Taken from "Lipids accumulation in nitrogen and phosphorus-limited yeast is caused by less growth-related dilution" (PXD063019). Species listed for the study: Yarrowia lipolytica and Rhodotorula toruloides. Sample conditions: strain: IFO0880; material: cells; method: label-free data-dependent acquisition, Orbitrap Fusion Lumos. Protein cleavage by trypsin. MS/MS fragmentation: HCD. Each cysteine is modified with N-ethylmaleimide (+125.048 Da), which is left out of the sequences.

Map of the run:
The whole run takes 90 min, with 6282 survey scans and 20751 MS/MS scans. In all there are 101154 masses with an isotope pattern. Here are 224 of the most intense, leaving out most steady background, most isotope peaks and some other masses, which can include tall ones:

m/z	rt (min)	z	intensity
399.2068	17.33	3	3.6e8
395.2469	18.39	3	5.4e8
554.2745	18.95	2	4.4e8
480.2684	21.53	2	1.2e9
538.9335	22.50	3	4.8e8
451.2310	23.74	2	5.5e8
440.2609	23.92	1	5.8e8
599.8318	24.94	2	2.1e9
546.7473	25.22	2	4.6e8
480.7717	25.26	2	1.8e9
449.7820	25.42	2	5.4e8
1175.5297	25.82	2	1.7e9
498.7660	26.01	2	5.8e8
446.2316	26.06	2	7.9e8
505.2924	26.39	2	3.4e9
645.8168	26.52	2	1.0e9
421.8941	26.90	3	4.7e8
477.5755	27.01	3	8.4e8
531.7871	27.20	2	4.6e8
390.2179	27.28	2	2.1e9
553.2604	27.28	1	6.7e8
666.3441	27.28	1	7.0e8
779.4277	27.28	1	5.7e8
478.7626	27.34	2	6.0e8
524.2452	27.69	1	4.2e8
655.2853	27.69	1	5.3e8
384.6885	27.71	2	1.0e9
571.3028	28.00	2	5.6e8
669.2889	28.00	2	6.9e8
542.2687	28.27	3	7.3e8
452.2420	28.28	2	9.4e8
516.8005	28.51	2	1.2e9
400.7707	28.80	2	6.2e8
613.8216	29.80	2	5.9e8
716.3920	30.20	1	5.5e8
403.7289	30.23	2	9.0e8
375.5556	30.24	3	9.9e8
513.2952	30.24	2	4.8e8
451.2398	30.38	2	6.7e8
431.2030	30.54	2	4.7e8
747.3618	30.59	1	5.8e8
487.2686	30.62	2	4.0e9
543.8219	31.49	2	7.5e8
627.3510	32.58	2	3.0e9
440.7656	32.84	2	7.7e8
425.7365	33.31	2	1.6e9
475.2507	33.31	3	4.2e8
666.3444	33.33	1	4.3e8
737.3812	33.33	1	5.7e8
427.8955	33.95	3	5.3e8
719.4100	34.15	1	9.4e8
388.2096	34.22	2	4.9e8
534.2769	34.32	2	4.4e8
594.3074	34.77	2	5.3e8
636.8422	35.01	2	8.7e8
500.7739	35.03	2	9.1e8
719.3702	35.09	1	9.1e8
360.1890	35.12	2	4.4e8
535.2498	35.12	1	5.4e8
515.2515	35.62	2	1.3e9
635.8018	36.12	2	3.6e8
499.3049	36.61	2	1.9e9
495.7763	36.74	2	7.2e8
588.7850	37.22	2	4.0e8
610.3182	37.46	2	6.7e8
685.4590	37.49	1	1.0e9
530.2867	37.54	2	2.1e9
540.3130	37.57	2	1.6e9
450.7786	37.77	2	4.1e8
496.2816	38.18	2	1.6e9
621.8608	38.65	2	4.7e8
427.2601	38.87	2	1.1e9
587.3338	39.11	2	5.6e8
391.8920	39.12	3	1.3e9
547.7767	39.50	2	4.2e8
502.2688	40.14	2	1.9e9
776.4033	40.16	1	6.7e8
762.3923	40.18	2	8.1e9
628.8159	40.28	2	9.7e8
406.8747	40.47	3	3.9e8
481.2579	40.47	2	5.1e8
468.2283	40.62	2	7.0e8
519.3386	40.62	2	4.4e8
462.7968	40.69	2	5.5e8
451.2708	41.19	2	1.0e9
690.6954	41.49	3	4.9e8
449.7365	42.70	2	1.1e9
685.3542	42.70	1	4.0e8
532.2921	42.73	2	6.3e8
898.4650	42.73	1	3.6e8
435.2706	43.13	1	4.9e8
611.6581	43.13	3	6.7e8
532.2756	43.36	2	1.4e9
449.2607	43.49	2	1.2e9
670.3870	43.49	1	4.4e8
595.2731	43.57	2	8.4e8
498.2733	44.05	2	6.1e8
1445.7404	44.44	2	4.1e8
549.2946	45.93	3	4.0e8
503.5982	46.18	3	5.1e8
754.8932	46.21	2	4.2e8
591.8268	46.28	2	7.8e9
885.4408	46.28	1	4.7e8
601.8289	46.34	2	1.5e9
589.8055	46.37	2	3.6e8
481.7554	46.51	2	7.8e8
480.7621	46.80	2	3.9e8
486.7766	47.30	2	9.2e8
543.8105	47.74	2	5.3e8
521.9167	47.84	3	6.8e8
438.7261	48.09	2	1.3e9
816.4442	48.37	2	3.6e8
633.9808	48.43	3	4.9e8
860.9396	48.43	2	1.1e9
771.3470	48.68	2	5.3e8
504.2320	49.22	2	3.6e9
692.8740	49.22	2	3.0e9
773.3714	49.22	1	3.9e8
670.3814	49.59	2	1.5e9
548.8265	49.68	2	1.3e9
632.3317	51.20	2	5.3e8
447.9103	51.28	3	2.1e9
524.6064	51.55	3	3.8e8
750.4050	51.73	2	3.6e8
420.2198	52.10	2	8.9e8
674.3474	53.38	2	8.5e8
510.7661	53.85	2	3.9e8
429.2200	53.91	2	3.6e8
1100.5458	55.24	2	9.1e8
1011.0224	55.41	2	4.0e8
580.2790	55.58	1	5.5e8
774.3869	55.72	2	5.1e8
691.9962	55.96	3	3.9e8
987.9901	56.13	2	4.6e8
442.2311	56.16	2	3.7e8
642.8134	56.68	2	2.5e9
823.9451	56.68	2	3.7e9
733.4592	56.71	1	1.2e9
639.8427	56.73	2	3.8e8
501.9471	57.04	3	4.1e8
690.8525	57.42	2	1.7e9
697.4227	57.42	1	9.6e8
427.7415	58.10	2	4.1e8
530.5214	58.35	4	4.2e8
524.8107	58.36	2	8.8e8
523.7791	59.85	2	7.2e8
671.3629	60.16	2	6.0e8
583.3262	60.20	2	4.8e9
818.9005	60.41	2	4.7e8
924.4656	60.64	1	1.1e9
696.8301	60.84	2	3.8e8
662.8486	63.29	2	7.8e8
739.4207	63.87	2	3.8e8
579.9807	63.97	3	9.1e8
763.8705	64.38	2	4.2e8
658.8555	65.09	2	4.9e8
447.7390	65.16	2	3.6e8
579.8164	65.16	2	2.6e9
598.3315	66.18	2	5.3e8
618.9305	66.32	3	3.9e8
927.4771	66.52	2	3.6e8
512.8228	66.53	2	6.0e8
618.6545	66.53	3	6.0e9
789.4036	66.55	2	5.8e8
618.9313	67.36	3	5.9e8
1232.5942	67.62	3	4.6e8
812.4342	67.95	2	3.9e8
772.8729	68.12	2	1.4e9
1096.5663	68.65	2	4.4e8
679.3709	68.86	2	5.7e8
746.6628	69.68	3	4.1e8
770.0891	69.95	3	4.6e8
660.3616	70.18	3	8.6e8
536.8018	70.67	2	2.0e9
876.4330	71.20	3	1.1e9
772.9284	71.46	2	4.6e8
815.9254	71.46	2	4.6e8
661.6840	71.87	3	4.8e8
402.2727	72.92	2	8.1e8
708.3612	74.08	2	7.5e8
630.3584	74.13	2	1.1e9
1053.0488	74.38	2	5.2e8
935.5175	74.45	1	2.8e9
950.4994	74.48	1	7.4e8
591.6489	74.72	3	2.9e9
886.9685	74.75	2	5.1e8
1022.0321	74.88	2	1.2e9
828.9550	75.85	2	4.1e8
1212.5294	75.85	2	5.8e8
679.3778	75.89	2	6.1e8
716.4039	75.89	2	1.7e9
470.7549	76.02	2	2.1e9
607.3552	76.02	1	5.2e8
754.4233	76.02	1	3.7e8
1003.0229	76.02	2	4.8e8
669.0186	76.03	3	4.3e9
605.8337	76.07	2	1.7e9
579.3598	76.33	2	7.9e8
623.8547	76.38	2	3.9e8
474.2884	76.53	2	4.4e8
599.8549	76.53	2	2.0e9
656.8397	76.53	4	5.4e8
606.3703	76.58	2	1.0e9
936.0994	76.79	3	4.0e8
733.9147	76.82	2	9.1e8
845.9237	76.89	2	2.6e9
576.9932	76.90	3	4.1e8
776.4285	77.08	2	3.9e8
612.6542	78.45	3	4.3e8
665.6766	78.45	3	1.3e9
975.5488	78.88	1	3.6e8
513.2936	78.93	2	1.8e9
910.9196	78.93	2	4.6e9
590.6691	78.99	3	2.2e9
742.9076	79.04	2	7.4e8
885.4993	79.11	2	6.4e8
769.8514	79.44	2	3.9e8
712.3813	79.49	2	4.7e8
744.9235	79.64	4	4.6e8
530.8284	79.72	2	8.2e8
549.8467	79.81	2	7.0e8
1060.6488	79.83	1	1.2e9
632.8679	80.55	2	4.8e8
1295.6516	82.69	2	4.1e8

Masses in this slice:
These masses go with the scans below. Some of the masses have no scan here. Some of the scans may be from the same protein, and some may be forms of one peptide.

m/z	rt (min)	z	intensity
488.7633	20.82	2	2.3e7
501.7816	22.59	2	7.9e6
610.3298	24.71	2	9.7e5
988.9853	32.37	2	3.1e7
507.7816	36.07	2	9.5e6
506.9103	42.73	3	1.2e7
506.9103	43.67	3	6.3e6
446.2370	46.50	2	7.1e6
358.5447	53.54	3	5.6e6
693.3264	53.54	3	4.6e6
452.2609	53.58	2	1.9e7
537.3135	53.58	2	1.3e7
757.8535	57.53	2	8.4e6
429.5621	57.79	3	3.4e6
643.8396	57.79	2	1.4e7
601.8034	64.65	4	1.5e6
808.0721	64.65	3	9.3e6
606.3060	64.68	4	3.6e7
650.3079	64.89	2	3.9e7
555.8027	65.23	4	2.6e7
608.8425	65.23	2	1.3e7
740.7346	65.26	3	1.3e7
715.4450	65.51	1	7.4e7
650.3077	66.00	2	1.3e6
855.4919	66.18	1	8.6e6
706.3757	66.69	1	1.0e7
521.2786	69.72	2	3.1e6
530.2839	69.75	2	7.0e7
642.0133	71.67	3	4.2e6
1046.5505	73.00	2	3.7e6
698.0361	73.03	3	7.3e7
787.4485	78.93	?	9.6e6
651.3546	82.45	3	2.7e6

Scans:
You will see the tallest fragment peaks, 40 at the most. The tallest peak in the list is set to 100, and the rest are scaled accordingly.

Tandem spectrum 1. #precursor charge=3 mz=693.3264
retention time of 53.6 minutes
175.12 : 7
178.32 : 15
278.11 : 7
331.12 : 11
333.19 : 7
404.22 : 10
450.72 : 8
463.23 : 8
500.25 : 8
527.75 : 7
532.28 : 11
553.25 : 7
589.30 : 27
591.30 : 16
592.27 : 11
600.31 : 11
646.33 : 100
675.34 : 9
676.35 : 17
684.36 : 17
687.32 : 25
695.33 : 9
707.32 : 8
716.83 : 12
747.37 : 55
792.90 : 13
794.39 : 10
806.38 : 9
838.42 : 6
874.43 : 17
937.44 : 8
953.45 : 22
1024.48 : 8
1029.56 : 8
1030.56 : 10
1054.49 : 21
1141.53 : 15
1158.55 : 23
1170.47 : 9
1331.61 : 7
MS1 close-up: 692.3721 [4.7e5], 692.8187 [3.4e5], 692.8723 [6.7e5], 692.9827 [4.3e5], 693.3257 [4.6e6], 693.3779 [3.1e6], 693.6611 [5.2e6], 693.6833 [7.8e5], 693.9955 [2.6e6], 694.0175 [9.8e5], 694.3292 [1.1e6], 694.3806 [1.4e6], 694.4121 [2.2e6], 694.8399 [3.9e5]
Ions assigned: none made
Suggested sequence: no peptide assigned

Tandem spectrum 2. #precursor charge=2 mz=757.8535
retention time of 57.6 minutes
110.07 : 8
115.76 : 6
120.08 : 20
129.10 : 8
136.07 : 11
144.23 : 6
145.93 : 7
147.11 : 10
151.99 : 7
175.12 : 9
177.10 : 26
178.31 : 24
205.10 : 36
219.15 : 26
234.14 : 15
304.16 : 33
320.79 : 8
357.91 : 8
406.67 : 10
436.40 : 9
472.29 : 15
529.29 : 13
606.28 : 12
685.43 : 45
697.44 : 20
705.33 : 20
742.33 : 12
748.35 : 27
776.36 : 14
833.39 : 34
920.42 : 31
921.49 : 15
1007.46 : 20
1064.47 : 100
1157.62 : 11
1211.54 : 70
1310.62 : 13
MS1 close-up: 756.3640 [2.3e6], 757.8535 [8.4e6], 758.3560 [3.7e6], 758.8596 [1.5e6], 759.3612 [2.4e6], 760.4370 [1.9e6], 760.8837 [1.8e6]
Ions assigned: Imm-F 120.08, y1-H2O 129.10, y1 147.11, a2 177.10, b2 205.10, y2 234.14, b3 304.16, y12++ 606.28, y6 705.33, y7 776.36, y8 833.39, y9 920.42, y10 1007.46, y11 1064.47, y12 1211.54, y13 1310.62
Suggested sequence: GFVFGSSGAGNNWSK
How sure: 99%
Close rivals: n/a

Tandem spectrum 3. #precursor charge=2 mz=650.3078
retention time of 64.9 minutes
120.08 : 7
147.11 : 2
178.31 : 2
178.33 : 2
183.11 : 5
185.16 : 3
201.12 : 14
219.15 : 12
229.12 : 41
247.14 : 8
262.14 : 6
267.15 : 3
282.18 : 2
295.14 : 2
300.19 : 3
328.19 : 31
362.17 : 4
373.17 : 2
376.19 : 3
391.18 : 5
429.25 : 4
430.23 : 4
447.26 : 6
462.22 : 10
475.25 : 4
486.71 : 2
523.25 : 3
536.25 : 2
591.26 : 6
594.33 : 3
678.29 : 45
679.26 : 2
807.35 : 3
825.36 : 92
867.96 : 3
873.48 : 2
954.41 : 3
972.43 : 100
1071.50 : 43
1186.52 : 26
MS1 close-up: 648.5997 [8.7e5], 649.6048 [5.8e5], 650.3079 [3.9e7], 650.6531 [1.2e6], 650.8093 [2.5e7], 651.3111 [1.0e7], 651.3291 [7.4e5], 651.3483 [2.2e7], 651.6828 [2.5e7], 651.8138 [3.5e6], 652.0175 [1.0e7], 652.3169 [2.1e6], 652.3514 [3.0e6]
Ions assigned: Imm-F 120.08, y1 147.11, a2 201.12, internal-VF-CO 219.15, b2 229.12, internal-VF 247.14, y2 262.14, internal-FF-CO 267.15, internal-FF 295.14, a3 300.19, b3 328.19, internal-DVF 362.17, y3-H2O 373.17, y3 391.18, a4 447.26, y4 462.22, b4 475.25, y8++ 486.71, y9++ 536.25, y5 591.26, y6 678.29, y7-H2O 807.35, y7 825.36, y8-H2O 954.41, y8 972.43, y9 1071.50, y10 1186.52
Suggested sequence: LDVFFSEAEDK
How sure: 99%
Close rivals: n/a

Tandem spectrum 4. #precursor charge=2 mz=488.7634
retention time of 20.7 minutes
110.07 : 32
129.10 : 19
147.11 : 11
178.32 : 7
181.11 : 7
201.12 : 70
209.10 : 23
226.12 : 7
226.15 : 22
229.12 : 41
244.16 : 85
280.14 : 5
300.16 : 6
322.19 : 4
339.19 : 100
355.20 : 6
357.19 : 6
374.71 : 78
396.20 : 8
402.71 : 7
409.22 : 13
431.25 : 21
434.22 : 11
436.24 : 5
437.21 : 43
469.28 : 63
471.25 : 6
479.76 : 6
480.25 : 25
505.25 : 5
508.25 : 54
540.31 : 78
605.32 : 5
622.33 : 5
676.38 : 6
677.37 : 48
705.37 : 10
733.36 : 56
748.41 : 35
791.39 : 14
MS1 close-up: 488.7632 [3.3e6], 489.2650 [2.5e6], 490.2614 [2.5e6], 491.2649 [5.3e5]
Ions assigned: Imm-H 110.07, y1-H2O 129.10, y1 147.11, internal-AH-CO 181.11, a2 201.12, internal-AH 209.10, internal-PQ 226.12, y2-H2O 226.15, b2 229.12, y2 244.16, internal-AHA 280.14, b3 300.16, internal-LAH 322.19, y6++ 339.19, y3-NH3 355.20, y7++ 374.71, a4 409.22, y8++ 431.25, internal-HAPQ 434.22, b4 437.21, y4 469.28, p-H2O++ 479.76, p-NH3++ 480.25, b5 508.25, y5 540.31, y6 677.37, a7 705.37, b7 733.36, y7 748.41
Suggested sequence: DLAHAPQPK
How sure: 99%
Close rivals: n/a

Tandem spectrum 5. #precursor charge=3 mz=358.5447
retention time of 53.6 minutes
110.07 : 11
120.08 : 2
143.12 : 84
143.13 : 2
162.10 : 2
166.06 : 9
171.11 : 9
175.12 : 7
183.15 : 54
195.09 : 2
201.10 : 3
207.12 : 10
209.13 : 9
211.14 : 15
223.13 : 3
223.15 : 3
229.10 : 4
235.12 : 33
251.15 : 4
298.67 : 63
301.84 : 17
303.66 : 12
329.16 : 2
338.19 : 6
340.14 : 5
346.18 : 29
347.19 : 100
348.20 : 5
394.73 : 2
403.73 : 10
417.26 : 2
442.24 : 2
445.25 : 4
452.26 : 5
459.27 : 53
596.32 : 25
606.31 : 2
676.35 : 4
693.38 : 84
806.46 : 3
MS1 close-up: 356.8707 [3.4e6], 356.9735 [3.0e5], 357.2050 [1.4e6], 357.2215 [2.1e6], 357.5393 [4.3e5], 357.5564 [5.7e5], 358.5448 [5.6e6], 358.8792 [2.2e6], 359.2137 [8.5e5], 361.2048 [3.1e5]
Ions assigned: Imm-H 110.07, a2 143.12, b2 171.11, y1 175.12, internal-LP-CO 183.15, internal-PH-CO 207.12, internal-LP 211.14, internal-HL-CO 223.15, internal-PH 235.12, internal-HL 251.15, y5++ 298.67, y8+++ 301.84, y3-NH3 329.16, y3 346.18, y6++ 347.19, internal-LPH 348.20, y7++ 403.73, y4-NH3 442.24, internal-PLPH 445.25, y8++ 452.26, y4 459.27, y5 596.32, y6-NH3 676.35, y6 693.38, y7 806.46
Suggested sequence: GLPLPHLGNR
How sure: 75%
Close rivals: GLPIPHLGNR (20%)

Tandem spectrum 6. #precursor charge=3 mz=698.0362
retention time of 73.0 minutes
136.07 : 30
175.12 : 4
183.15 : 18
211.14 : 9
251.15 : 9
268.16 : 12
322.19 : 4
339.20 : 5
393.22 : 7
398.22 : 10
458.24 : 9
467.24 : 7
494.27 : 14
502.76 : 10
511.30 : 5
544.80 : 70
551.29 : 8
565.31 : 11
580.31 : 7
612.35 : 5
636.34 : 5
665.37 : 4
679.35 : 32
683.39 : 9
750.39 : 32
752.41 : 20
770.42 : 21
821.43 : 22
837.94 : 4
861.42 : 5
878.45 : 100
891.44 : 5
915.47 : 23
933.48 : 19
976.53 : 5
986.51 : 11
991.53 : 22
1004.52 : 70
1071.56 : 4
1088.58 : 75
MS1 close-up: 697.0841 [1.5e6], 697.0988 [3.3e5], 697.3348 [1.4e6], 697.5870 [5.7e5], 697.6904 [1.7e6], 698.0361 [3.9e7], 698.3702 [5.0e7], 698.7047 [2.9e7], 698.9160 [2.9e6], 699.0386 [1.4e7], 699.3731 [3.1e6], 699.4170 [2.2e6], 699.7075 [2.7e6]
Ions assigned: Imm-Y 136.07, y1 175.12, internal-PL-CO 183.15, internal-PL 211.14, b2 251.15, internal-PLG 268.16, y2 322.19, internal-APLG 339.20, y3 393.22, b3 398.22, b8-H2O++ 458.24, b8++ 467.24, y4 494.27, b9++ 502.76, b4 511.30, y11++ 544.80, b10++ 551.29, y5 565.31, y12++ 580.31, b5 612.35, b12++ 636.34, b6-H2O 665.37, y6 679.35, b6 683.39, y7 750.39, b7-H2O 752.41, b7 770.42, y8 821.43, y9-NH3 861.42, y9 878.45, b8-H2O 915.47, b8 933.48, a9 976.53, b9-H2O 986.51, y10 991.53, b9 1004.52, y11-NH3 1071.56, y11 1088.58
Suggested sequence: LHFLTASYAPLGAANATAFR
How sure: 99%
Close rivals: n/a

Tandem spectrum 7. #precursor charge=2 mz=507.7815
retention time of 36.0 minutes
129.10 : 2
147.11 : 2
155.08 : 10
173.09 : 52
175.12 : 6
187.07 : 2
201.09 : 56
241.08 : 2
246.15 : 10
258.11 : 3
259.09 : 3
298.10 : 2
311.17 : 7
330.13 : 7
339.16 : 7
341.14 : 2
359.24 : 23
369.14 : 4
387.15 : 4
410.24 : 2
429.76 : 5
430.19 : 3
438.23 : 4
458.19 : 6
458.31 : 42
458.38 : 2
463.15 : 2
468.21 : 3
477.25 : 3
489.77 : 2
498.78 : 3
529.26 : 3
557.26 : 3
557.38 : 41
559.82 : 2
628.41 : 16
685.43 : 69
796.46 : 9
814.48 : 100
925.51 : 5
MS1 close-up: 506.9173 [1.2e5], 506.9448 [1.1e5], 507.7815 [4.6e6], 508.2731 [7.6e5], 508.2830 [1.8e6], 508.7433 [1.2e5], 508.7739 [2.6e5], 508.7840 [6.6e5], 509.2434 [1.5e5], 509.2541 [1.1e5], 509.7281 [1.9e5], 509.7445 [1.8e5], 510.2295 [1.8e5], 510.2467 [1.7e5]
Ions assigned: a2 173.09, y1 175.12, internal-EG 187.07, b2 201.09, internal-EE-H2O 241.08, y2 246.15, internal-EGA 258.11, internal-EE 259.09, b3 330.13, y3 359.24, b4-H2O 369.14, b4 387.15, a5 430.19, b5 458.19, y4 458.31, p-H2O++ 498.78, y5 557.38, y6 628.41, y7 685.43, y8-H2O 796.46, y8 814.48, y9-H2O 925.51
Suggested sequence: AEEGAVVLAR
How sure: 99%
Close rivals: n/a

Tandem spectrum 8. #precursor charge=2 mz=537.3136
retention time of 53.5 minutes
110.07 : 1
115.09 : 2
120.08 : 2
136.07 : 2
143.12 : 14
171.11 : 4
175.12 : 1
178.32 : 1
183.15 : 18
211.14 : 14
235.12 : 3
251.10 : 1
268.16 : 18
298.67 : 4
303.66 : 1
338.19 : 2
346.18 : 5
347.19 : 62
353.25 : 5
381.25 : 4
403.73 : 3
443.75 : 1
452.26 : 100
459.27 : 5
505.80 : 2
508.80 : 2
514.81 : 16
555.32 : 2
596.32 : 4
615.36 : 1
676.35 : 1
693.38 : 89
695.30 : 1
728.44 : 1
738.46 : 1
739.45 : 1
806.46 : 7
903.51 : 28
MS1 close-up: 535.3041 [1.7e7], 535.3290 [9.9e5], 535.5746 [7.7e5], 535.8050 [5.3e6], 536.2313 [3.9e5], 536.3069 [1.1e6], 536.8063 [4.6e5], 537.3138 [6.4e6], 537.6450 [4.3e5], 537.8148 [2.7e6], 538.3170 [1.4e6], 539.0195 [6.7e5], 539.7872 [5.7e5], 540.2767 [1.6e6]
Ions assigned: Imm-H 110.07, a2 143.12, b2 171.11, y1 175.12, internal-LP-CO 183.15, internal-LP 211.14, internal-PH 235.12, b3 268.16, y5++ 298.67, y3 346.18, y6++ 347.19, a4 353.25, b4 381.25, y7++ 403.73, y8-NH3++ 443.75, y8++ 452.26, y4 459.27, y9++ 508.80, y5 596.32, b6 615.36, y6-NH3 676.35, y6 693.38, b7 728.44, y7 806.46, y8 903.51
Suggested sequence: GLPLPHLGNR
How sure: 75%
Close rivals: GLPIPHLGNR (20%)

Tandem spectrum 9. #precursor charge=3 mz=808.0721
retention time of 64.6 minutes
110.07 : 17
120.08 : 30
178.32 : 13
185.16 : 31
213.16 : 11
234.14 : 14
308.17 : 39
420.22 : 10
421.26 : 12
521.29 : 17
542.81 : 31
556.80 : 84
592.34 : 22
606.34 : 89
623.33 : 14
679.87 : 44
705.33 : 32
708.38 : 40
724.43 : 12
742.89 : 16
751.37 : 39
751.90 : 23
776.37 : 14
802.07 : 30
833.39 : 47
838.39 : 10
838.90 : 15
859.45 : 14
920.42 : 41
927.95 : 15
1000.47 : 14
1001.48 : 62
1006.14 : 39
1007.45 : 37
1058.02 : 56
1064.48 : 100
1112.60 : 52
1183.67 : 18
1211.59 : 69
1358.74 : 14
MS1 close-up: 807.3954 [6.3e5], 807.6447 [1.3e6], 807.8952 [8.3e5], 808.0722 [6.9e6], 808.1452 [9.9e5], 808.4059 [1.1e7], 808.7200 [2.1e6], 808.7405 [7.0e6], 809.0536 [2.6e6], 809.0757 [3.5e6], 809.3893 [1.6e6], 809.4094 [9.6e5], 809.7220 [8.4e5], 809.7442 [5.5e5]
Against scan 2, the neutral mass is about 907.50 Da heavier. Recurring here: that scan's y2, y6, y7, y8, y9, y10 and y11. Shifted by that mass: scan 2's b2 to 1112.60 (b10 here).
Ions assigned: Imm-H 110.07, Imm-F 120.08, y2 234.14, b3 308.17, y3 420.22, b4 421.26, b10++ 556.80, b11++ 606.34, b12++ 679.87, y6 705.33, b13++ 708.38, b6 724.43, b14-H2O++ 742.89, y21+++ 751.37, b14++ 751.90, y7 776.37, p-H2O+++ 802.07, y8 833.39, b17++ 859.45, y9 920.42, y18++ 927.95, y19++ 1001.48, y10 1007.45, y20++ 1058.02, y11 1064.48, b10 1112.60, b12 1358.74
Suggested sequence: LGHLFRPSGFVFGSSGAGNNWSK
How sure: 99%
Close rivals: n/a

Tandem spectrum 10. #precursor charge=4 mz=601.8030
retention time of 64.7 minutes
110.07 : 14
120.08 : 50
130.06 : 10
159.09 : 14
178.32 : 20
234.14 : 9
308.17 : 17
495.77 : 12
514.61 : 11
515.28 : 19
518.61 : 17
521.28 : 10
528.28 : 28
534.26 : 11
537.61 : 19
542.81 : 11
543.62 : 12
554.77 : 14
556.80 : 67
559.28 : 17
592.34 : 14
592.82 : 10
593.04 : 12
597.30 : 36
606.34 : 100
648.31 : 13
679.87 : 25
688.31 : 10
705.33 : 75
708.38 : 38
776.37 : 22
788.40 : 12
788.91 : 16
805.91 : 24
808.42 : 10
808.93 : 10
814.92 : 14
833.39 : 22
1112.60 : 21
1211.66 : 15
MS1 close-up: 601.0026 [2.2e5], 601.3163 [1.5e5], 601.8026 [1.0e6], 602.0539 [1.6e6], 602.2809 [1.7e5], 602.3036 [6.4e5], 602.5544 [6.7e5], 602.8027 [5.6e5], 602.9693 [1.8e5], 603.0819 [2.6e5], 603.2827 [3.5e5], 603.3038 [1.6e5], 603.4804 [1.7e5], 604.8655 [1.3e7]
Ions assigned: Imm-H 110.07, Imm-F 120.08, Imm-W 159.09, y2 234.14, b3 308.17, y4 534.26, b16+++ 543.62, b10++ 556.80, y21++++ 559.28, p-H2O++++ 597.30, b11++ 606.34, y5 648.31, b12++ 679.87, y6-NH3 688.31, y6 705.33, b13++ 708.38, y7 776.37, b16-H2O++ 805.91, b16++ 814.92, y8 833.39, b10 1112.60, b11 1211.66
Suggested sequence: LGHLFRPSGFVFGS[-18.0106]SGAGNNWSK
How sure: 45%
Close rivals: LGHLFRPSGFVFGSS[-18.0106]GAGNNWSK (45%)

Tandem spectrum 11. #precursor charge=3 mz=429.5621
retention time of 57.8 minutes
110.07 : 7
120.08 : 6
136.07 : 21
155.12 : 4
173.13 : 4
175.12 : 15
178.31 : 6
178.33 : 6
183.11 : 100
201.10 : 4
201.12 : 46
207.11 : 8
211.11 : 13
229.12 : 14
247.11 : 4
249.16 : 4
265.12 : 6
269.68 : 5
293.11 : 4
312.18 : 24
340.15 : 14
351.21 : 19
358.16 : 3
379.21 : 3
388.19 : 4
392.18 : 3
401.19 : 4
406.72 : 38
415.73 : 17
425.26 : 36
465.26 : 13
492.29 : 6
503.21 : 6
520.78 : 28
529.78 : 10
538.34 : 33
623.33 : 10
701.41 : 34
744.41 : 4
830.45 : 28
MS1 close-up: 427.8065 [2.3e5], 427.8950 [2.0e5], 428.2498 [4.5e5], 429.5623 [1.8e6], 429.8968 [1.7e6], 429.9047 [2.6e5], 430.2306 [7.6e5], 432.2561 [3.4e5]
Ions assigned: Imm-H 110.07, Imm-Y 136.07, y1 175.12, a2 201.12, b2-H2O 211.11, b2 229.12, internal-EY-CO 265.12, y4++ 269.68, internal-EY 293.11, y2 312.18, b3-H2O 340.15, y5++ 351.21, b3 358.16, internal-VEY 392.18, y6-H2O++ 406.72, y6++ 415.73, y3 425.26, y7++ 465.26, y8-H2O++ 520.78, y8++ 529.78, y4 538.34, y5 701.41, y6 830.45
Suggested sequence: EVEVEYLLHR
How sure: 99%
Close rivals: n/a

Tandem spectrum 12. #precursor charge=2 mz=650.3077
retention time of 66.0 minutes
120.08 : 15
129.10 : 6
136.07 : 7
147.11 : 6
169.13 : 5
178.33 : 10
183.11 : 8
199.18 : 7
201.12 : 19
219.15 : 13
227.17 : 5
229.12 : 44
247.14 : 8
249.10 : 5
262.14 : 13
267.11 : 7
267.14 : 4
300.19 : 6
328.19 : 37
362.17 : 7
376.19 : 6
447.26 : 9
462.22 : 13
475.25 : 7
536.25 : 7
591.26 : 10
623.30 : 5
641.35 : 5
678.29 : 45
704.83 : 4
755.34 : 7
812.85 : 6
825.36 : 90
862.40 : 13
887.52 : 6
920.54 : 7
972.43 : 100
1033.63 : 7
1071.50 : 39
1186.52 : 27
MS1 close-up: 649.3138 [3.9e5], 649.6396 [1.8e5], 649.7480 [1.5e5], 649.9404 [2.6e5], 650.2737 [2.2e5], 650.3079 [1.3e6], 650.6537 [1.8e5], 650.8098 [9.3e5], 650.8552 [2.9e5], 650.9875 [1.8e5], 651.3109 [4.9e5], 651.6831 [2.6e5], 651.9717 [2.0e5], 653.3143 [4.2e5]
Same precursor as scan 3. Recurring here: that scan's y4, y5, y6, y7, y8, y9, y9++ and y10.
Ions assigned: Imm-F 120.08, y1-H2O 129.10, y1 147.11, a2 201.12, internal-VF-CO 219.15, b2 229.12, internal-VF 247.14, y2 262.14, a3 300.19, b3 328.19, internal-DVF 362.17, a4 447.26, y4 462.22, b4 475.25, y9++ 536.25, y5 591.26, y6 678.29, y7 825.36, y8 972.43, y9 1071.50, y10 1186.52
Suggested sequence: LDVFFSEAEDK
How sure: 99%
Close rivals: n/a

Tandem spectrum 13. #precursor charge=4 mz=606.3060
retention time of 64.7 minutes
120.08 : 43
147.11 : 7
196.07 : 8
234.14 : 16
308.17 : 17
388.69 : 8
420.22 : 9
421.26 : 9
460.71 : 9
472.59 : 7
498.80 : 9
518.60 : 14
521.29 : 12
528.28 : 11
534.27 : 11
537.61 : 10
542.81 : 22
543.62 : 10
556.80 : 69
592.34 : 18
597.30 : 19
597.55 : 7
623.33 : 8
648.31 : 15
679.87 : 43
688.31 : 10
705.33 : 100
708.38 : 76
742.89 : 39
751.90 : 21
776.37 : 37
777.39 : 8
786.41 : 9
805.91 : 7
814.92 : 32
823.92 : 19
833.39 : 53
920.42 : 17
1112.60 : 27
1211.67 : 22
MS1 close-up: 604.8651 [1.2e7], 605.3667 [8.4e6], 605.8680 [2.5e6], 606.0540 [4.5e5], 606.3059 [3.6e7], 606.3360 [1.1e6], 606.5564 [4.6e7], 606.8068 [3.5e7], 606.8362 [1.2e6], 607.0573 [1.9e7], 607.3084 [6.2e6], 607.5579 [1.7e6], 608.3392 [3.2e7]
The same neutral mass as scan 9, in a different charge state and at about the same time. Recurring here: scan 9's b13++, b14++, y2, y3, y6, y7, y8 and y9.
Ions assigned: Imm-F 120.08, y1 147.11, y2 234.14, b3 308.17, y7++ 388.69, y3 420.22, b4 421.26, y9++ 460.71, b13+++ 472.59, y4 534.27, b10++ 556.80, y5 648.31, b12++ 679.87, y6-NH3 688.31, y6 705.33, b13++ 708.38, b14-H2O++ 742.89, b14++ 751.90, y7 776.37, b15-H2O++ 786.41, b16-H2O++ 814.92, b16++ 823.92, y8 833.39, y9 920.42, b10 1112.60, b11 1211.67
Suggested sequence: LGHLFRPSGFVFGSSGAGNNWSK
How sure: 99%
Close rivals: n/a

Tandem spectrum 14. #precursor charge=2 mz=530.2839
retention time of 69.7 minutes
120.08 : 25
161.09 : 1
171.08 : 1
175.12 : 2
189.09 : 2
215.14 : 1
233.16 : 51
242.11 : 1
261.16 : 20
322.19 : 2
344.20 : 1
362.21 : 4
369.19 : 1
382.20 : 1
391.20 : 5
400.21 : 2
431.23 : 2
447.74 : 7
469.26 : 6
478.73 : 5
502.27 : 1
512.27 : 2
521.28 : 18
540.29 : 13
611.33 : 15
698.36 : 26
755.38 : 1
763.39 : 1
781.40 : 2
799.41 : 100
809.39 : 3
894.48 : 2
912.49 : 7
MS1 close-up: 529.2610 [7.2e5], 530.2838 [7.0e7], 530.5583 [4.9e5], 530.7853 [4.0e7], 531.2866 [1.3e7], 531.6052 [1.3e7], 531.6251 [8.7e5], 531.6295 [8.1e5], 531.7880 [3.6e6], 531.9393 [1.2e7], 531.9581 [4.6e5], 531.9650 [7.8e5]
Ions assigned: Imm-F 120.08, internal-TS-CO 161.09, internal-TS-H2O 171.08, y1 175.12, internal-TS 189.09, internal-LT 215.14, a2 233.16, b2 261.16, y2 322.19, b3-H2O 344.20, b3 362.21, y7-H2O++ 391.20, y7++ 400.21, b4-H2O 431.23, y8-H2O++ 447.74, y3 469.26, b5-H2O 502.27, p-H2O++ 521.28, y4 540.29, y5 611.33, y6 698.36, y7-H2O 781.40, y7 799.41, y8-H2O 894.48, y8 912.49
Suggested sequence: FLTSAAFFR
How sure: 99%
Close rivals: n/a

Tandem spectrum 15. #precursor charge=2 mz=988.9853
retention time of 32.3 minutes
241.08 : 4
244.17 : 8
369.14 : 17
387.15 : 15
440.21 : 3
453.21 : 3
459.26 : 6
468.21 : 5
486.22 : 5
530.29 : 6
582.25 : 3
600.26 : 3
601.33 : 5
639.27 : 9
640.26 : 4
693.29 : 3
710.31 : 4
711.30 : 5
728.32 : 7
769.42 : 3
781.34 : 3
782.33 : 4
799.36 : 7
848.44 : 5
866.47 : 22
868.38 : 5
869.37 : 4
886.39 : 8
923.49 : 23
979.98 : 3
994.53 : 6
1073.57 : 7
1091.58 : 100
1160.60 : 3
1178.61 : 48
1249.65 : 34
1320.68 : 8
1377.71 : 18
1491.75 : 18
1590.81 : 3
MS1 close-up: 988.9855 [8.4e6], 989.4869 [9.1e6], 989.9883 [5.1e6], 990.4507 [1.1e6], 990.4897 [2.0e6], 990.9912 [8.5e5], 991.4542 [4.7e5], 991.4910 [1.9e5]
Ions assigned: b2-H2O 241.08, y2 244.17, b3-H2O 369.14, b3 387.15, y5 459.26, b4-H2O 468.21, b4 486.22, y6 530.29, b5-H2O 582.25, b5 600.26, y7 601.33, b6-H2O 639.27, b6-NH3 640.26, b7-H2O 710.31, b7-NH3 711.30, b7 728.32, y9 769.42, b8-H2O 781.34, b8-NH3 782.33, b8 799.36, y10 866.47, b9-H2O 868.38, b9-NH3 869.37, b9 886.39, y11 923.49, p-H2O++ 979.98, y12 994.53, y13-H2O 1073.57, y13 1091.58, y14-H2O 1160.60, y14 1178.61, y15 1249.65, y16 1320.68, y17 1377.71, y18 1491.75
Suggested sequence: EEQVNGAASPAGPPAAAGGTPK
How sure: 99%
Close rivals: n/a

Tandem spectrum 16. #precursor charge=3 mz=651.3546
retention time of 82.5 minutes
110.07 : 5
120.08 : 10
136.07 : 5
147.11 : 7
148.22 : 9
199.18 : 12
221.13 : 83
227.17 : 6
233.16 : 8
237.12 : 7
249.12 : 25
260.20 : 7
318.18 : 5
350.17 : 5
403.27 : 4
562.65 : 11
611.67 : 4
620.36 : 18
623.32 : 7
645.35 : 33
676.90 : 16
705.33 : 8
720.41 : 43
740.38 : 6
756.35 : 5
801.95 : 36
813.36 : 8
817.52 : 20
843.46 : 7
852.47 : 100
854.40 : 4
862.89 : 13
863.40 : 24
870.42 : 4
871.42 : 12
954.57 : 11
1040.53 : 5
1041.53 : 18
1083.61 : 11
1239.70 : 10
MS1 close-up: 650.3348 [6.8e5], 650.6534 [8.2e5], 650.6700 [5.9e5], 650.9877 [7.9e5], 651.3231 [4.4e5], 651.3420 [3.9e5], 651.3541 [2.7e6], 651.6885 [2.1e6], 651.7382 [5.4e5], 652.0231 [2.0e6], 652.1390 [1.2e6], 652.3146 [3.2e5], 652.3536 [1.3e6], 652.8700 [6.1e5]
Ions assigned: Imm-H 110.07, Imm-F 120.08, Imm-Y 136.07, y1 147.11, internal-LL-CO 199.18, a2 221.13, internal-LL 227.17, b2 249.12, y2 260.20, b3 350.17, y11++ 620.36, p-H2O+++ 645.35, y12++ 676.90, y13++ 720.41, y14++ 801.95, y7 817.52, y15-H2O++ 843.46, y15++ 852.47, y8 954.57, y9 1083.61, y11 1239.70
Suggested sequence: TFTYSLGVEHPLYALLK
How sure: 99%
Close rivals: n/a

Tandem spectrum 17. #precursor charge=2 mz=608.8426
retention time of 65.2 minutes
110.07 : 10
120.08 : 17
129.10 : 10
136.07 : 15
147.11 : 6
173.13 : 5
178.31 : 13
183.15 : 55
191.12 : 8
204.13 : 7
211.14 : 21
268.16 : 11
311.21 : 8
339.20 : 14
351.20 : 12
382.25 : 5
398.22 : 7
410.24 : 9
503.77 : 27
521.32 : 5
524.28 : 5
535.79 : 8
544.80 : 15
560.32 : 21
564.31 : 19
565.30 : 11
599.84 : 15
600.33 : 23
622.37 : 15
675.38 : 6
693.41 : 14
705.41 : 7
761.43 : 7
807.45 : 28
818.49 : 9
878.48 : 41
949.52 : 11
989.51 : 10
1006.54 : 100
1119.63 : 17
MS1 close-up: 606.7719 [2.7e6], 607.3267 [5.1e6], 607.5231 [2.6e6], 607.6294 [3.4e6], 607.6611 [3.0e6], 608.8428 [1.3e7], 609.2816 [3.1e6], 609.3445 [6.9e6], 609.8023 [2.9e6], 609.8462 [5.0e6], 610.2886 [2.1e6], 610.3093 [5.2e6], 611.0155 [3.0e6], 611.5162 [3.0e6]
Ions assigned: Imm-F 120.08, y1-H2O 129.10, y1 147.11, a2 183.15, b2 211.14, b3 268.16, a4 311.21, b4 339.20, b5 410.24, y10++ 503.77, y4 521.32, b6 524.28, b11++ 535.79, y11++ 560.32, p-H2O++ 599.84, p-NH3++ 600.33, y5 622.37, y6 693.41, y7 807.45, y8 878.48, y9 949.52, y10-NH3 989.51, y10 1006.54, y11 1119.63
Suggested sequence: PLGAANATAFRK
How sure: 99%
Close rivals: n/a

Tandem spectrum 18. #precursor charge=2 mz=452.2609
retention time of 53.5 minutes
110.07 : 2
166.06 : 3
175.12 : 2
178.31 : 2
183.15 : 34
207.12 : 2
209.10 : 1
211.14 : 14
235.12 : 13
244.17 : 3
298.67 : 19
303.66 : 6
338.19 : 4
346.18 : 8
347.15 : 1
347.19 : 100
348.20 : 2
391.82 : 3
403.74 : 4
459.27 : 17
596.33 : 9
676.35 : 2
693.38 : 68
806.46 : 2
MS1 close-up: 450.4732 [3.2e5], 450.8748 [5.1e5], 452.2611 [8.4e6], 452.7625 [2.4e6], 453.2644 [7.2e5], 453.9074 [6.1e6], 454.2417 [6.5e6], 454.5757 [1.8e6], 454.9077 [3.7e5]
Ions assigned: Imm-H 110.07, y1 175.12, a2 183.15, internal-PH-CO 207.12, b2 211.14, internal-PH 235.12, y5++ 298.67, y3 346.18, y6++ 347.19, internal-LPH 348.20, y7++ 403.74, y4 459.27, y5 596.33, y6-NH3 676.35, y6 693.38, y7 806.46
Suggested sequence: PLPHLGNR
How sure: 80%
Close rivals: PIPHLGNR (15%)

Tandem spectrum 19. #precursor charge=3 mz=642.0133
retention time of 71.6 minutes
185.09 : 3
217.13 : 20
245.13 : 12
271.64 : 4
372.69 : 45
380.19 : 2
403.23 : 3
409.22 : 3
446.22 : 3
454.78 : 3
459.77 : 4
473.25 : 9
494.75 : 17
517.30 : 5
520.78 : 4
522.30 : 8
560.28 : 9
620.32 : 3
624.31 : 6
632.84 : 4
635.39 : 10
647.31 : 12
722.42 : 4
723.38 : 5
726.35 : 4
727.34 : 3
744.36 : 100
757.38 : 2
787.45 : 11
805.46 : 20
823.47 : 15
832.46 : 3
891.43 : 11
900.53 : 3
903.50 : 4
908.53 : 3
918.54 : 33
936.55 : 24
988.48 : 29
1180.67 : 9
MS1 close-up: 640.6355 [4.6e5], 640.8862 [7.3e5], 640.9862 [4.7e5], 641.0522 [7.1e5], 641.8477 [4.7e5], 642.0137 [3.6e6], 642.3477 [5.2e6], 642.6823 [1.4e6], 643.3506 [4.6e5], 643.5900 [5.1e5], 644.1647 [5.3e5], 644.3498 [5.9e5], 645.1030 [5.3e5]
Ions assigned: internal-PS 185.09, internal-PF-CO 217.13, internal-PF 245.13, y5-H2O++ 271.64, y7++ 372.69, b8-H2O++ 403.23, b4 409.22, y8++ 446.22, b9-H2O++ 459.77, y4 473.25, y9++ 494.75, b10++ 517.30, b5 522.30, y5 560.28, b6 635.39, y6 647.31, b7 722.42, y7-H2O 726.35, y7-NH3 727.34, y7 744.36, b8-H2O 805.46, b8 823.47, y8 891.43, b9-H2O 918.54, b9 936.55, y9 988.48, b11 1180.67
Suggested sequence: AISHILSTLPFPSSPSNR
How sure: 99%
Close rivals: n/a

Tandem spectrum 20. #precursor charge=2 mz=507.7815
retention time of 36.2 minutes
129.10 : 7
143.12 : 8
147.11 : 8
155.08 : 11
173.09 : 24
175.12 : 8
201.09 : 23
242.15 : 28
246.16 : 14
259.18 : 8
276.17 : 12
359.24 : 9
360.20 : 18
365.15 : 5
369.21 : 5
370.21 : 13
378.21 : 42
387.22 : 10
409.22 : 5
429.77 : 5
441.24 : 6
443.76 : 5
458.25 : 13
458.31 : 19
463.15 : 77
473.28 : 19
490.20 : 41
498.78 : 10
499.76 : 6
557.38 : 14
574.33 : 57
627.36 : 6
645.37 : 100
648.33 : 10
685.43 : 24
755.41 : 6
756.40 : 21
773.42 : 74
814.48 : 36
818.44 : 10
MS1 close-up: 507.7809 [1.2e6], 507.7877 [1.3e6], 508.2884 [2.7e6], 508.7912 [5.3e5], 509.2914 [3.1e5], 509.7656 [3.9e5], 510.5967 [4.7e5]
Same precursor as scan 7 and at about the same time. The peaks in common include scan 7's b2, y1, y2, y3, y4, y5, y7 and y8.
Ions assigned: a2 173.09, y1 175.12, b2 201.09, y2 246.16, y3 359.24, y4 458.31, y5 557.38, y7 685.43, y8 814.48
Suggested sequence: AEEGAVVLAR
How sure: 99%
Close rivals: n/a

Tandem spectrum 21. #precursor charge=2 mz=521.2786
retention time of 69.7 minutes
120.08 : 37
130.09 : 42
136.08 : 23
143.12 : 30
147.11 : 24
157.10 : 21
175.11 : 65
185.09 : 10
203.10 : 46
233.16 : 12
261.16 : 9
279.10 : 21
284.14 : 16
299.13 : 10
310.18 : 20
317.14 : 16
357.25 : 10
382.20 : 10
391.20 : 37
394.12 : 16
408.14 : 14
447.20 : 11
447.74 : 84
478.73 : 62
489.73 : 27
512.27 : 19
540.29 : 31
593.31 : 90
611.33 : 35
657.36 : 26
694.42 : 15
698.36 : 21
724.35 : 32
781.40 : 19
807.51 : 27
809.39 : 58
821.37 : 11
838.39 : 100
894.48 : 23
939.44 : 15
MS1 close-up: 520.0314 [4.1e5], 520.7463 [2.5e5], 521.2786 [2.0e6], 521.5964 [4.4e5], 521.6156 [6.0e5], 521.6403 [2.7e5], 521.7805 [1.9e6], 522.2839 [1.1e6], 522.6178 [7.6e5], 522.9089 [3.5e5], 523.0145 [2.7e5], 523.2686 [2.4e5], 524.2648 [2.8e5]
Relative to scan 14, the neutral mass is about 18.01 Da lighter. Shared peaks include that scan's b2, y4, y5 and y6. Shifted by that mass, divided by the ion's charge: that scan's y7 to 781.40, y7++ to 391.20, y8 to 894.48.
Ions assigned: Imm-F 120.08, a2 233.16, b2 261.16, y7-H2O++ 382.20, y7++ 391.20, y8++ 447.74, p-H2O++ 512.27, y4 540.29, y5 611.33, y6 698.36, y7 781.40, y8 894.48
Suggested sequence: FLT[-18.0106]SAAFFR
How sure: 90%
Close rivals: n/a

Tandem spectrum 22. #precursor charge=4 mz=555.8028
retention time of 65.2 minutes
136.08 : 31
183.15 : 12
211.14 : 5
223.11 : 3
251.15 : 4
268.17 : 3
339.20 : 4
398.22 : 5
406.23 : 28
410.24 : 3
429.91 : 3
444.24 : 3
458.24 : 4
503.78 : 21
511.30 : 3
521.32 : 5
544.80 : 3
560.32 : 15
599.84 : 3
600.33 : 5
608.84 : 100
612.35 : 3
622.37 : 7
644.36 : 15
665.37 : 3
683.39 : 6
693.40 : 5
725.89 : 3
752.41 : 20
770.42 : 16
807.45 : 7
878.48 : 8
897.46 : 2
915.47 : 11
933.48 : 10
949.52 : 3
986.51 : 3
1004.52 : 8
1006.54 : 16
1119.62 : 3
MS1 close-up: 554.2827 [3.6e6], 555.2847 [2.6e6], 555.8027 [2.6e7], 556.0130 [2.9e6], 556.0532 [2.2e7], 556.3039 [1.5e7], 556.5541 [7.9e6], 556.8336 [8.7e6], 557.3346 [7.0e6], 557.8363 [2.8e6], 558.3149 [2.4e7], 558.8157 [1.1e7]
Against scan 6, the neutral mass is about 128.10 Da heavier. Shared peaks include scan 6's b2, b3, b4, b5, b6, b7, b8 and b9. Shifted by that mass: scan 6's y3 to 521.32 (y4 here), y4 to 622.37 (y5 here), y5 to 693.40 (y6 here), y6 to 807.45 (y7 here), y7 to 878.48 (y8 here).
Ions assigned: Imm-Y 136.08, internal-PL-CO 183.15, internal-PL 211.14, b2 251.15, internal-PLG 268.17, internal-APLG 339.20, b3 398.22, y12+++ 406.23, internal-PLGAA 410.24, y13+++ 429.91, b8-H2O++ 458.24, y10++ 503.78, b4 511.30, y4 521.32, y11++ 560.32, y12-H2O++ 599.84, y12-NH3++ 600.33, y12++ 608.84, b5 612.35, y5 622.37, y13++ 644.36, b6-H2O 665.37, b6 683.39, y6 693.40, y14++ 725.89, b7-H2O 752.41, b7 770.42, y7 807.45, y8 878.48, b8-H2O 915.47, b8 933.48, y9 949.52, b9-H2O 986.51, b9 1004.52, y10 1006.54, y11 1119.62
Suggested sequence: LHFLTASYAPLGAANATAFRK
How sure: 99%
Close rivals: n/a

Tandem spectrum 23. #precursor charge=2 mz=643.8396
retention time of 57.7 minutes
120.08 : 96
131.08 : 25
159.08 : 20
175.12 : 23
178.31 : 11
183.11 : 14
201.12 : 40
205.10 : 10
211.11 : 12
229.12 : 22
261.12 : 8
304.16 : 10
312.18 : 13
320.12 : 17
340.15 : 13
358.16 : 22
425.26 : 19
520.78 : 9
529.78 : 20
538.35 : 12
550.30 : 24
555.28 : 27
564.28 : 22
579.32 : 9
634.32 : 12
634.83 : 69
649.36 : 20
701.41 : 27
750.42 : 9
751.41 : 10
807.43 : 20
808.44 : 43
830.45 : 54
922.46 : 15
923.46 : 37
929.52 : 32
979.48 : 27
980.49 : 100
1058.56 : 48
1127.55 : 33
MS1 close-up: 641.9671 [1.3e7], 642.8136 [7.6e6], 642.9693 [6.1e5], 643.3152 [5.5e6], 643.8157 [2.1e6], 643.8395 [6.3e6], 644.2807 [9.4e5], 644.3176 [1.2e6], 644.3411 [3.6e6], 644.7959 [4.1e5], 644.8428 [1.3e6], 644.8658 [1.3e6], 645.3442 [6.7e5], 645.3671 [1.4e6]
The same neutral mass as scan 11, in a different charge state and at about the same time. Shared peaks include scan 11's b3, y1, y2, y3, y4, y5, y6 and y8++.
Ions assigned: y1 175.12, a2 201.12, b2-H2O 211.11, b2 229.12, y2 312.18, b3-H2O 340.15, b3 358.16, y3 425.26, y8-H2O++ 520.78, y8++ 529.78, y4 538.35, y9++ 579.32, p-H2O++ 634.83, y5 701.41, y6 830.45, y7 929.52, y8 1058.56
Suggested sequence: EVEVEYLLHR
How sure: 99%
Close rivals: n/a
Likely also present: SAFGDGTVFVER, 2+, precursor 642.81. Ions: b2 159.08, y2 304.16, y4 550.30, y5 649.36, y7 807.43, y8 922.46, y9 979.48

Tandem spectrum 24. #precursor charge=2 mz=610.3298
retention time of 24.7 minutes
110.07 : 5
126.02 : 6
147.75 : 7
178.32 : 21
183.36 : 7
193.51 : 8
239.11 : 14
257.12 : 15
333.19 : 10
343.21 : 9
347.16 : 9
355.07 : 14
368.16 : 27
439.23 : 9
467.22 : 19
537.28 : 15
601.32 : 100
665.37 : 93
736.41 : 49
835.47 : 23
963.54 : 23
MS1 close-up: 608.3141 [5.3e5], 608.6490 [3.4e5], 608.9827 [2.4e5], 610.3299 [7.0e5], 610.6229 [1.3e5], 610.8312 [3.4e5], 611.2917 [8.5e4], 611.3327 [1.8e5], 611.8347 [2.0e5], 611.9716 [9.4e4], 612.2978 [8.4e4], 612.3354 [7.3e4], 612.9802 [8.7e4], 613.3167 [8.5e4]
Ions assigned: b2-H2O 239.11, b2 257.12, y6++ 333.19, y3 343.21, b3-NH3 368.16, b4-NH3 467.22, b5-H2O 537.28, p-H2O++ 601.32, y6 665.37, y7 736.41, y8 835.47, y9 963.54
Suggested sequence: QQQVAPPQPAR
How sure: 99%
Close rivals: n/a

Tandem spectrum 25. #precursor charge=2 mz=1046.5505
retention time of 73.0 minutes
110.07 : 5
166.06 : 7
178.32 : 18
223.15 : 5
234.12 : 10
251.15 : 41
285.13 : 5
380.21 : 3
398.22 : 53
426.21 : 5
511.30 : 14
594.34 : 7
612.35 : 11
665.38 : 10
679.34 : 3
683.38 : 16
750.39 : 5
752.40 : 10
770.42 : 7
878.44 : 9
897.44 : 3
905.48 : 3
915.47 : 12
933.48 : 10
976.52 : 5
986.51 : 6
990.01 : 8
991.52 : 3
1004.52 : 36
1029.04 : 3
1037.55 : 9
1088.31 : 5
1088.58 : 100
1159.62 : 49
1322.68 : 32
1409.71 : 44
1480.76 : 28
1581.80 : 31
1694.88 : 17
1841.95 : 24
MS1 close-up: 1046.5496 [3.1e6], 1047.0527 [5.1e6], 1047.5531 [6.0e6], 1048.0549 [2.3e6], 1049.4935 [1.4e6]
Same neutral mass as scan 6, at another charge and at about the same time. Shared peaks include scan 6's b6, b7, b8, b9, y7, y9, y10 and y11.
Ions assigned: Imm-H 110.07, a2 223.15, b2 251.15, internal-HF 285.13, b3-H2O 380.21, b3 398.22, b4 511.30, b5-H2O 594.34, b5 612.35, b6-H2O 665.38, b6 683.38, y7 750.39, b7-H2O 752.40, b7 770.42, y9 878.44, a8 905.48, b8-H2O 915.47, b8 933.48, a9 976.52, b9-H2O 986.51, y19++ 990.01, y10 991.52, b9 1004.52, p-H2O++ 1037.55, y11 1088.58, y12 1159.62, y13 1322.68, y14 1409.71, y15 1480.76, y16 1581.80, y17 1694.88, y18 1841.95
Suggested sequence: LHFLTASYAPLGAANATAFR
How sure: 99%
Close rivals: n/a

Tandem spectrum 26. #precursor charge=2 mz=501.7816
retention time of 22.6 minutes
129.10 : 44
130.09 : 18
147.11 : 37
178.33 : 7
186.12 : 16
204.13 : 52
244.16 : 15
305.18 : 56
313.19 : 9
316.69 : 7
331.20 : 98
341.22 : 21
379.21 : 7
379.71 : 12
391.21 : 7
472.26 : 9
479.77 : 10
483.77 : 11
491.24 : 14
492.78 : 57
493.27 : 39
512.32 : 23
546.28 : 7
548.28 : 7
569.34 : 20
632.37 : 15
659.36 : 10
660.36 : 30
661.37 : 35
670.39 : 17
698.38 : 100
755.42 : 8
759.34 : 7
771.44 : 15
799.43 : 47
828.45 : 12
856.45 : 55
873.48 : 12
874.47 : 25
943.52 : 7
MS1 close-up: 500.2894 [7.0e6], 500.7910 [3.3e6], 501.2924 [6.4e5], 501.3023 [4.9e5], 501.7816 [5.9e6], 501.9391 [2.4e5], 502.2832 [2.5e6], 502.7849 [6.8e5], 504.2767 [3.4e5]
Ions assigned: y1-H2O 129.10, y1-NH3 130.09, y1 147.11, y2-H2O 186.12, y2 204.13, y3 305.18, b7-H2O++ 391.21, y5 491.24, p-H2O++ 492.78, p-NH3++ 493.27, b4 512.32, b5 569.34, a6 670.39, b6 698.38, a7 771.44, b7 799.43, y8-H2O 828.45, b8 856.45
Suggested sequence: RELLGETGK
How sure: 99%
Close rivals: n/a

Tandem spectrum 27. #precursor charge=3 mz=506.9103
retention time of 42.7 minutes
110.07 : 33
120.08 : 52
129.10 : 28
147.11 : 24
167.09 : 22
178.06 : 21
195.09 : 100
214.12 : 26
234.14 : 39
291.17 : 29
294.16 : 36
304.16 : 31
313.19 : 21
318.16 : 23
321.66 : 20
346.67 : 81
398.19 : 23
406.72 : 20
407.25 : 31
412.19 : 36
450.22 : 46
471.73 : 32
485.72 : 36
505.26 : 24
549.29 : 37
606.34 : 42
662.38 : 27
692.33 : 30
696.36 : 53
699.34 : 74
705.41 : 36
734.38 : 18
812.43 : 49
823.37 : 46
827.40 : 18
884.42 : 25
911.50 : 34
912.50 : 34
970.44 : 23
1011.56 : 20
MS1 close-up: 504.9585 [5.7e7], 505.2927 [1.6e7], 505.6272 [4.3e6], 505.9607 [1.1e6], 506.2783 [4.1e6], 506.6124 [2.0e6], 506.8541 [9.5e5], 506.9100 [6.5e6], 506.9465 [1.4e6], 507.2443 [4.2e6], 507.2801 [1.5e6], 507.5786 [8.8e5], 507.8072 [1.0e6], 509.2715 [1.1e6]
Ions assigned: Imm-H 110.07, Imm-F 120.08, y1-H2O 129.10, y1 147.11, y2 234.14, b4++ 318.16, b5++ 346.67, b3 407.25, b6++ 412.19, y4 450.22, b7++ 485.72, y5 549.29, b5 692.33, y6 696.36, b6 823.37, y7 827.40, y8 884.42, b7 970.44
Suggested sequence: RIHCGMFVSESK
How sure: 99%
Close rivals: n/a
Likely also present: GHVNVVVIGHVDSGK, 3+, precursor 506.28. Ions: b2 195.09, y3 291.17, b3 294.16, y5 505.26, b6 606.34, y7 699.34, b7 705.41, y8 812.43, y9 911.50

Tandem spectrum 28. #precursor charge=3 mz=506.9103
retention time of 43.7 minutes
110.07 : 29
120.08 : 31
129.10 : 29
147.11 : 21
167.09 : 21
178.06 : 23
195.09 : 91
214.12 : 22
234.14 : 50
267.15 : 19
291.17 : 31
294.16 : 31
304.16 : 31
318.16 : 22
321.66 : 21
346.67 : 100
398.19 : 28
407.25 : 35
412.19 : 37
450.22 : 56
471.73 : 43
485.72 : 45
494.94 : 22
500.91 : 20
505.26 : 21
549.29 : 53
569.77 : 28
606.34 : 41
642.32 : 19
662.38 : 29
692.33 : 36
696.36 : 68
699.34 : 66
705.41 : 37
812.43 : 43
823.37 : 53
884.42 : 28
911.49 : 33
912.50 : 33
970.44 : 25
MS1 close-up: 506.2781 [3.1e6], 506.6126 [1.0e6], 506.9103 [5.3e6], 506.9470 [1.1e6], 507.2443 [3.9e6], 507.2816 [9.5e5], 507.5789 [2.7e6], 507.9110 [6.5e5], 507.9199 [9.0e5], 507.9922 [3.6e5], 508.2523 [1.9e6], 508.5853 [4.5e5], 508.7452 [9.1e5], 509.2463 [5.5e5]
Same precursor as scan 27. Shared peaks include scan 27's b7, b7++, y1, y2, y4, y5, y6 and y8.
Ions assigned: Imm-H 110.07, Imm-F 120.08, y1-H2O 129.10, y1 147.11, y2 234.14, b4++ 318.16, b5++ 346.67, b3 407.25, b6++ 412.19, y4 450.22, b7++ 485.72, p-H2O+++ 500.91, y5 549.29, b9-H2O++ 569.77, b5 692.33, y6 696.36, b6 823.37, y8 884.42, b7 970.44
Suggested sequence: RIHCGMFVSESK
How sure: 99%
Close rivals: n/a
Likely also present: GHVNVVVIGHVDSGK, 3+, precursor 506.28. Ions: b2 195.09, y3 291.17, b3 294.16, y5 505.26, b6 606.34, y6 642.32, y7 699.34, b7 705.41, y8 812.43, y9 911.49

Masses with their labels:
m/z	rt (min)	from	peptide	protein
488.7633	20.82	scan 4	DLAHAPQPK	protein kinase C (A0A0K3CMC6)
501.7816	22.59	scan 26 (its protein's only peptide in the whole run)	RELLGETGK	RNA methyltransferase (A0A0K3CLD8) (rests on one peptide)
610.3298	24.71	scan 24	QQQVAPPQPAR	protein kinase C (A0A0K3CMC6)
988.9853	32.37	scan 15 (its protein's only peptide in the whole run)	EEQVNGAASPAGPPAAAGGTPK	BY PROTMAP: gi|342320571|gb|EGU12511.1| GDSL Lipase/Acylhydrolase [Rhodotorula glutinis ATCC 204091] (A0A0K3CGU2) (rests on one peptide)
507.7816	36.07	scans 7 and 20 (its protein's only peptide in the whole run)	AEEGAVVLAR	Uncharacterized protein (A0A2T0AHA1) (rests on one peptide)
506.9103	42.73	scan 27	RIHCGMFVSESK	Chorismate mutase (A0A2T0A0R8)
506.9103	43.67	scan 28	RIHCGMFVSESK	Chorismate mutase (A0A2T0A0R8)
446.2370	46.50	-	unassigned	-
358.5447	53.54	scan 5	GLPLPHLGNR (I or L uncertain)	protein kinase C (A0A0K3CMC6)
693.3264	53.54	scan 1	unassigned	-
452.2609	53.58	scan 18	PLPHLGNR (I or L uncertain)	protein kinase C (A0A0K3CMC6)
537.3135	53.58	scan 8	GLPLPHLGNR (I or L uncertain)	protein kinase C (A0A0K3CMC6)
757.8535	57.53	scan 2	GFVFGSSGAGNNWSK	Tubulin beta chain (A0A061AWI8)
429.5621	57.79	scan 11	EVEVEYLLHR	Chorismate mutase (A0A2T0A0R8)
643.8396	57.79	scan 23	EVEVEYLLHR	Chorismate mutase (A0A2T0A0R8)
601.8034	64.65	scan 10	LGHLFRPSGFVFGS[-18.0106]SGAGNNWSK (site uncertain)	Tubulin beta chain (A0A061AWI8)
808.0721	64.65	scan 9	LGHLFRPSGFVFGSSGAGNNWSK	Tubulin beta chain (A0A061AWI8)
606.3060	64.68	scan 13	LGHLFRPSGFVFGSSGAGNNWSK	Tubulin beta chain (A0A061AWI8)
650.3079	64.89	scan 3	LDVFFSEAEDK	Tubulin beta chain (A0A061AWI8)
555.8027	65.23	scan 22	LHFLTASYAPLGAANATAFRK	Tubulin beta chain (A0A061AWI8)
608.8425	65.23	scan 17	PLGAANATAFRK	Tubulin beta chain (A0A061AWI8)
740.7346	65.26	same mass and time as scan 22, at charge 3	LHFLTASYAPLGAANATAFRK	Tubulin beta chain (A0A061AWI8)
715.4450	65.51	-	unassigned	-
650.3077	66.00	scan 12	LDVFFSEAEDK	Tubulin beta chain (A0A061AWI8)
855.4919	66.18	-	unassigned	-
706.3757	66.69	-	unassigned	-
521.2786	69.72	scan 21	FLT[-18.0106]SAAFFR	Tubulin beta chain (A0A061AWI8)
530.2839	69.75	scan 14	FLTSAAFFR	Tubulin beta chain (A0A061AWI8)
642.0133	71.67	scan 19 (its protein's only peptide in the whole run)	AISHILSTLPFPSSPSNR	BY PROTMAP: gi|472586133|gb|EMS23661.1| methyltransferase type 11 [Rhodosporidium toruloides NP11] gi|647397783|emb|CDR41041.1| RHTO0S05e11078g1_1 [Rhodosporidium toruloides] (A0A0K3CKY1) (rests on one peptide)
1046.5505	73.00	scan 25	LHFLTASYAPLGAANATAFR	Tubulin beta chain (A0A061AWI8)
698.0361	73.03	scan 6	LHFLTASYAPLGAANATAFR	Tubulin beta chain (A0A061AWI8)
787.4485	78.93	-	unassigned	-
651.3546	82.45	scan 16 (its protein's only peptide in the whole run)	TFTYSLGVEHPLYALLK	m7GpppX diphosphatase (A0A511KEM1) (rests on one peptide)

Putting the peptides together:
- Scans 2, 3, 6, 9, 10, 12, 13, 14, 17, 21, 22 and 25: 7 peptides of Tubulin beta chain (RHTO0S_06e07888g, A0A061AWI8). These scans cover residues 48-58, 82-104, 264-284 and 311-319 of its 451 residues.
- Scans 4, 5, 8, 18 and 24: 4 peptides of protein kinase C (FGENESH: predicted gene_14.205, A0A0K3CMC6). These scans cover residues 134-143, 763-771 and 1370-1380 of its 1715 residues.
- Scans 11, 23, 27 and 28: 2 peptides of Chorismate mutase (AAT19DRAFT_9704, A0A2T0A0R8). These scans cover residues 169-180 and 261-270 of its 286 residues.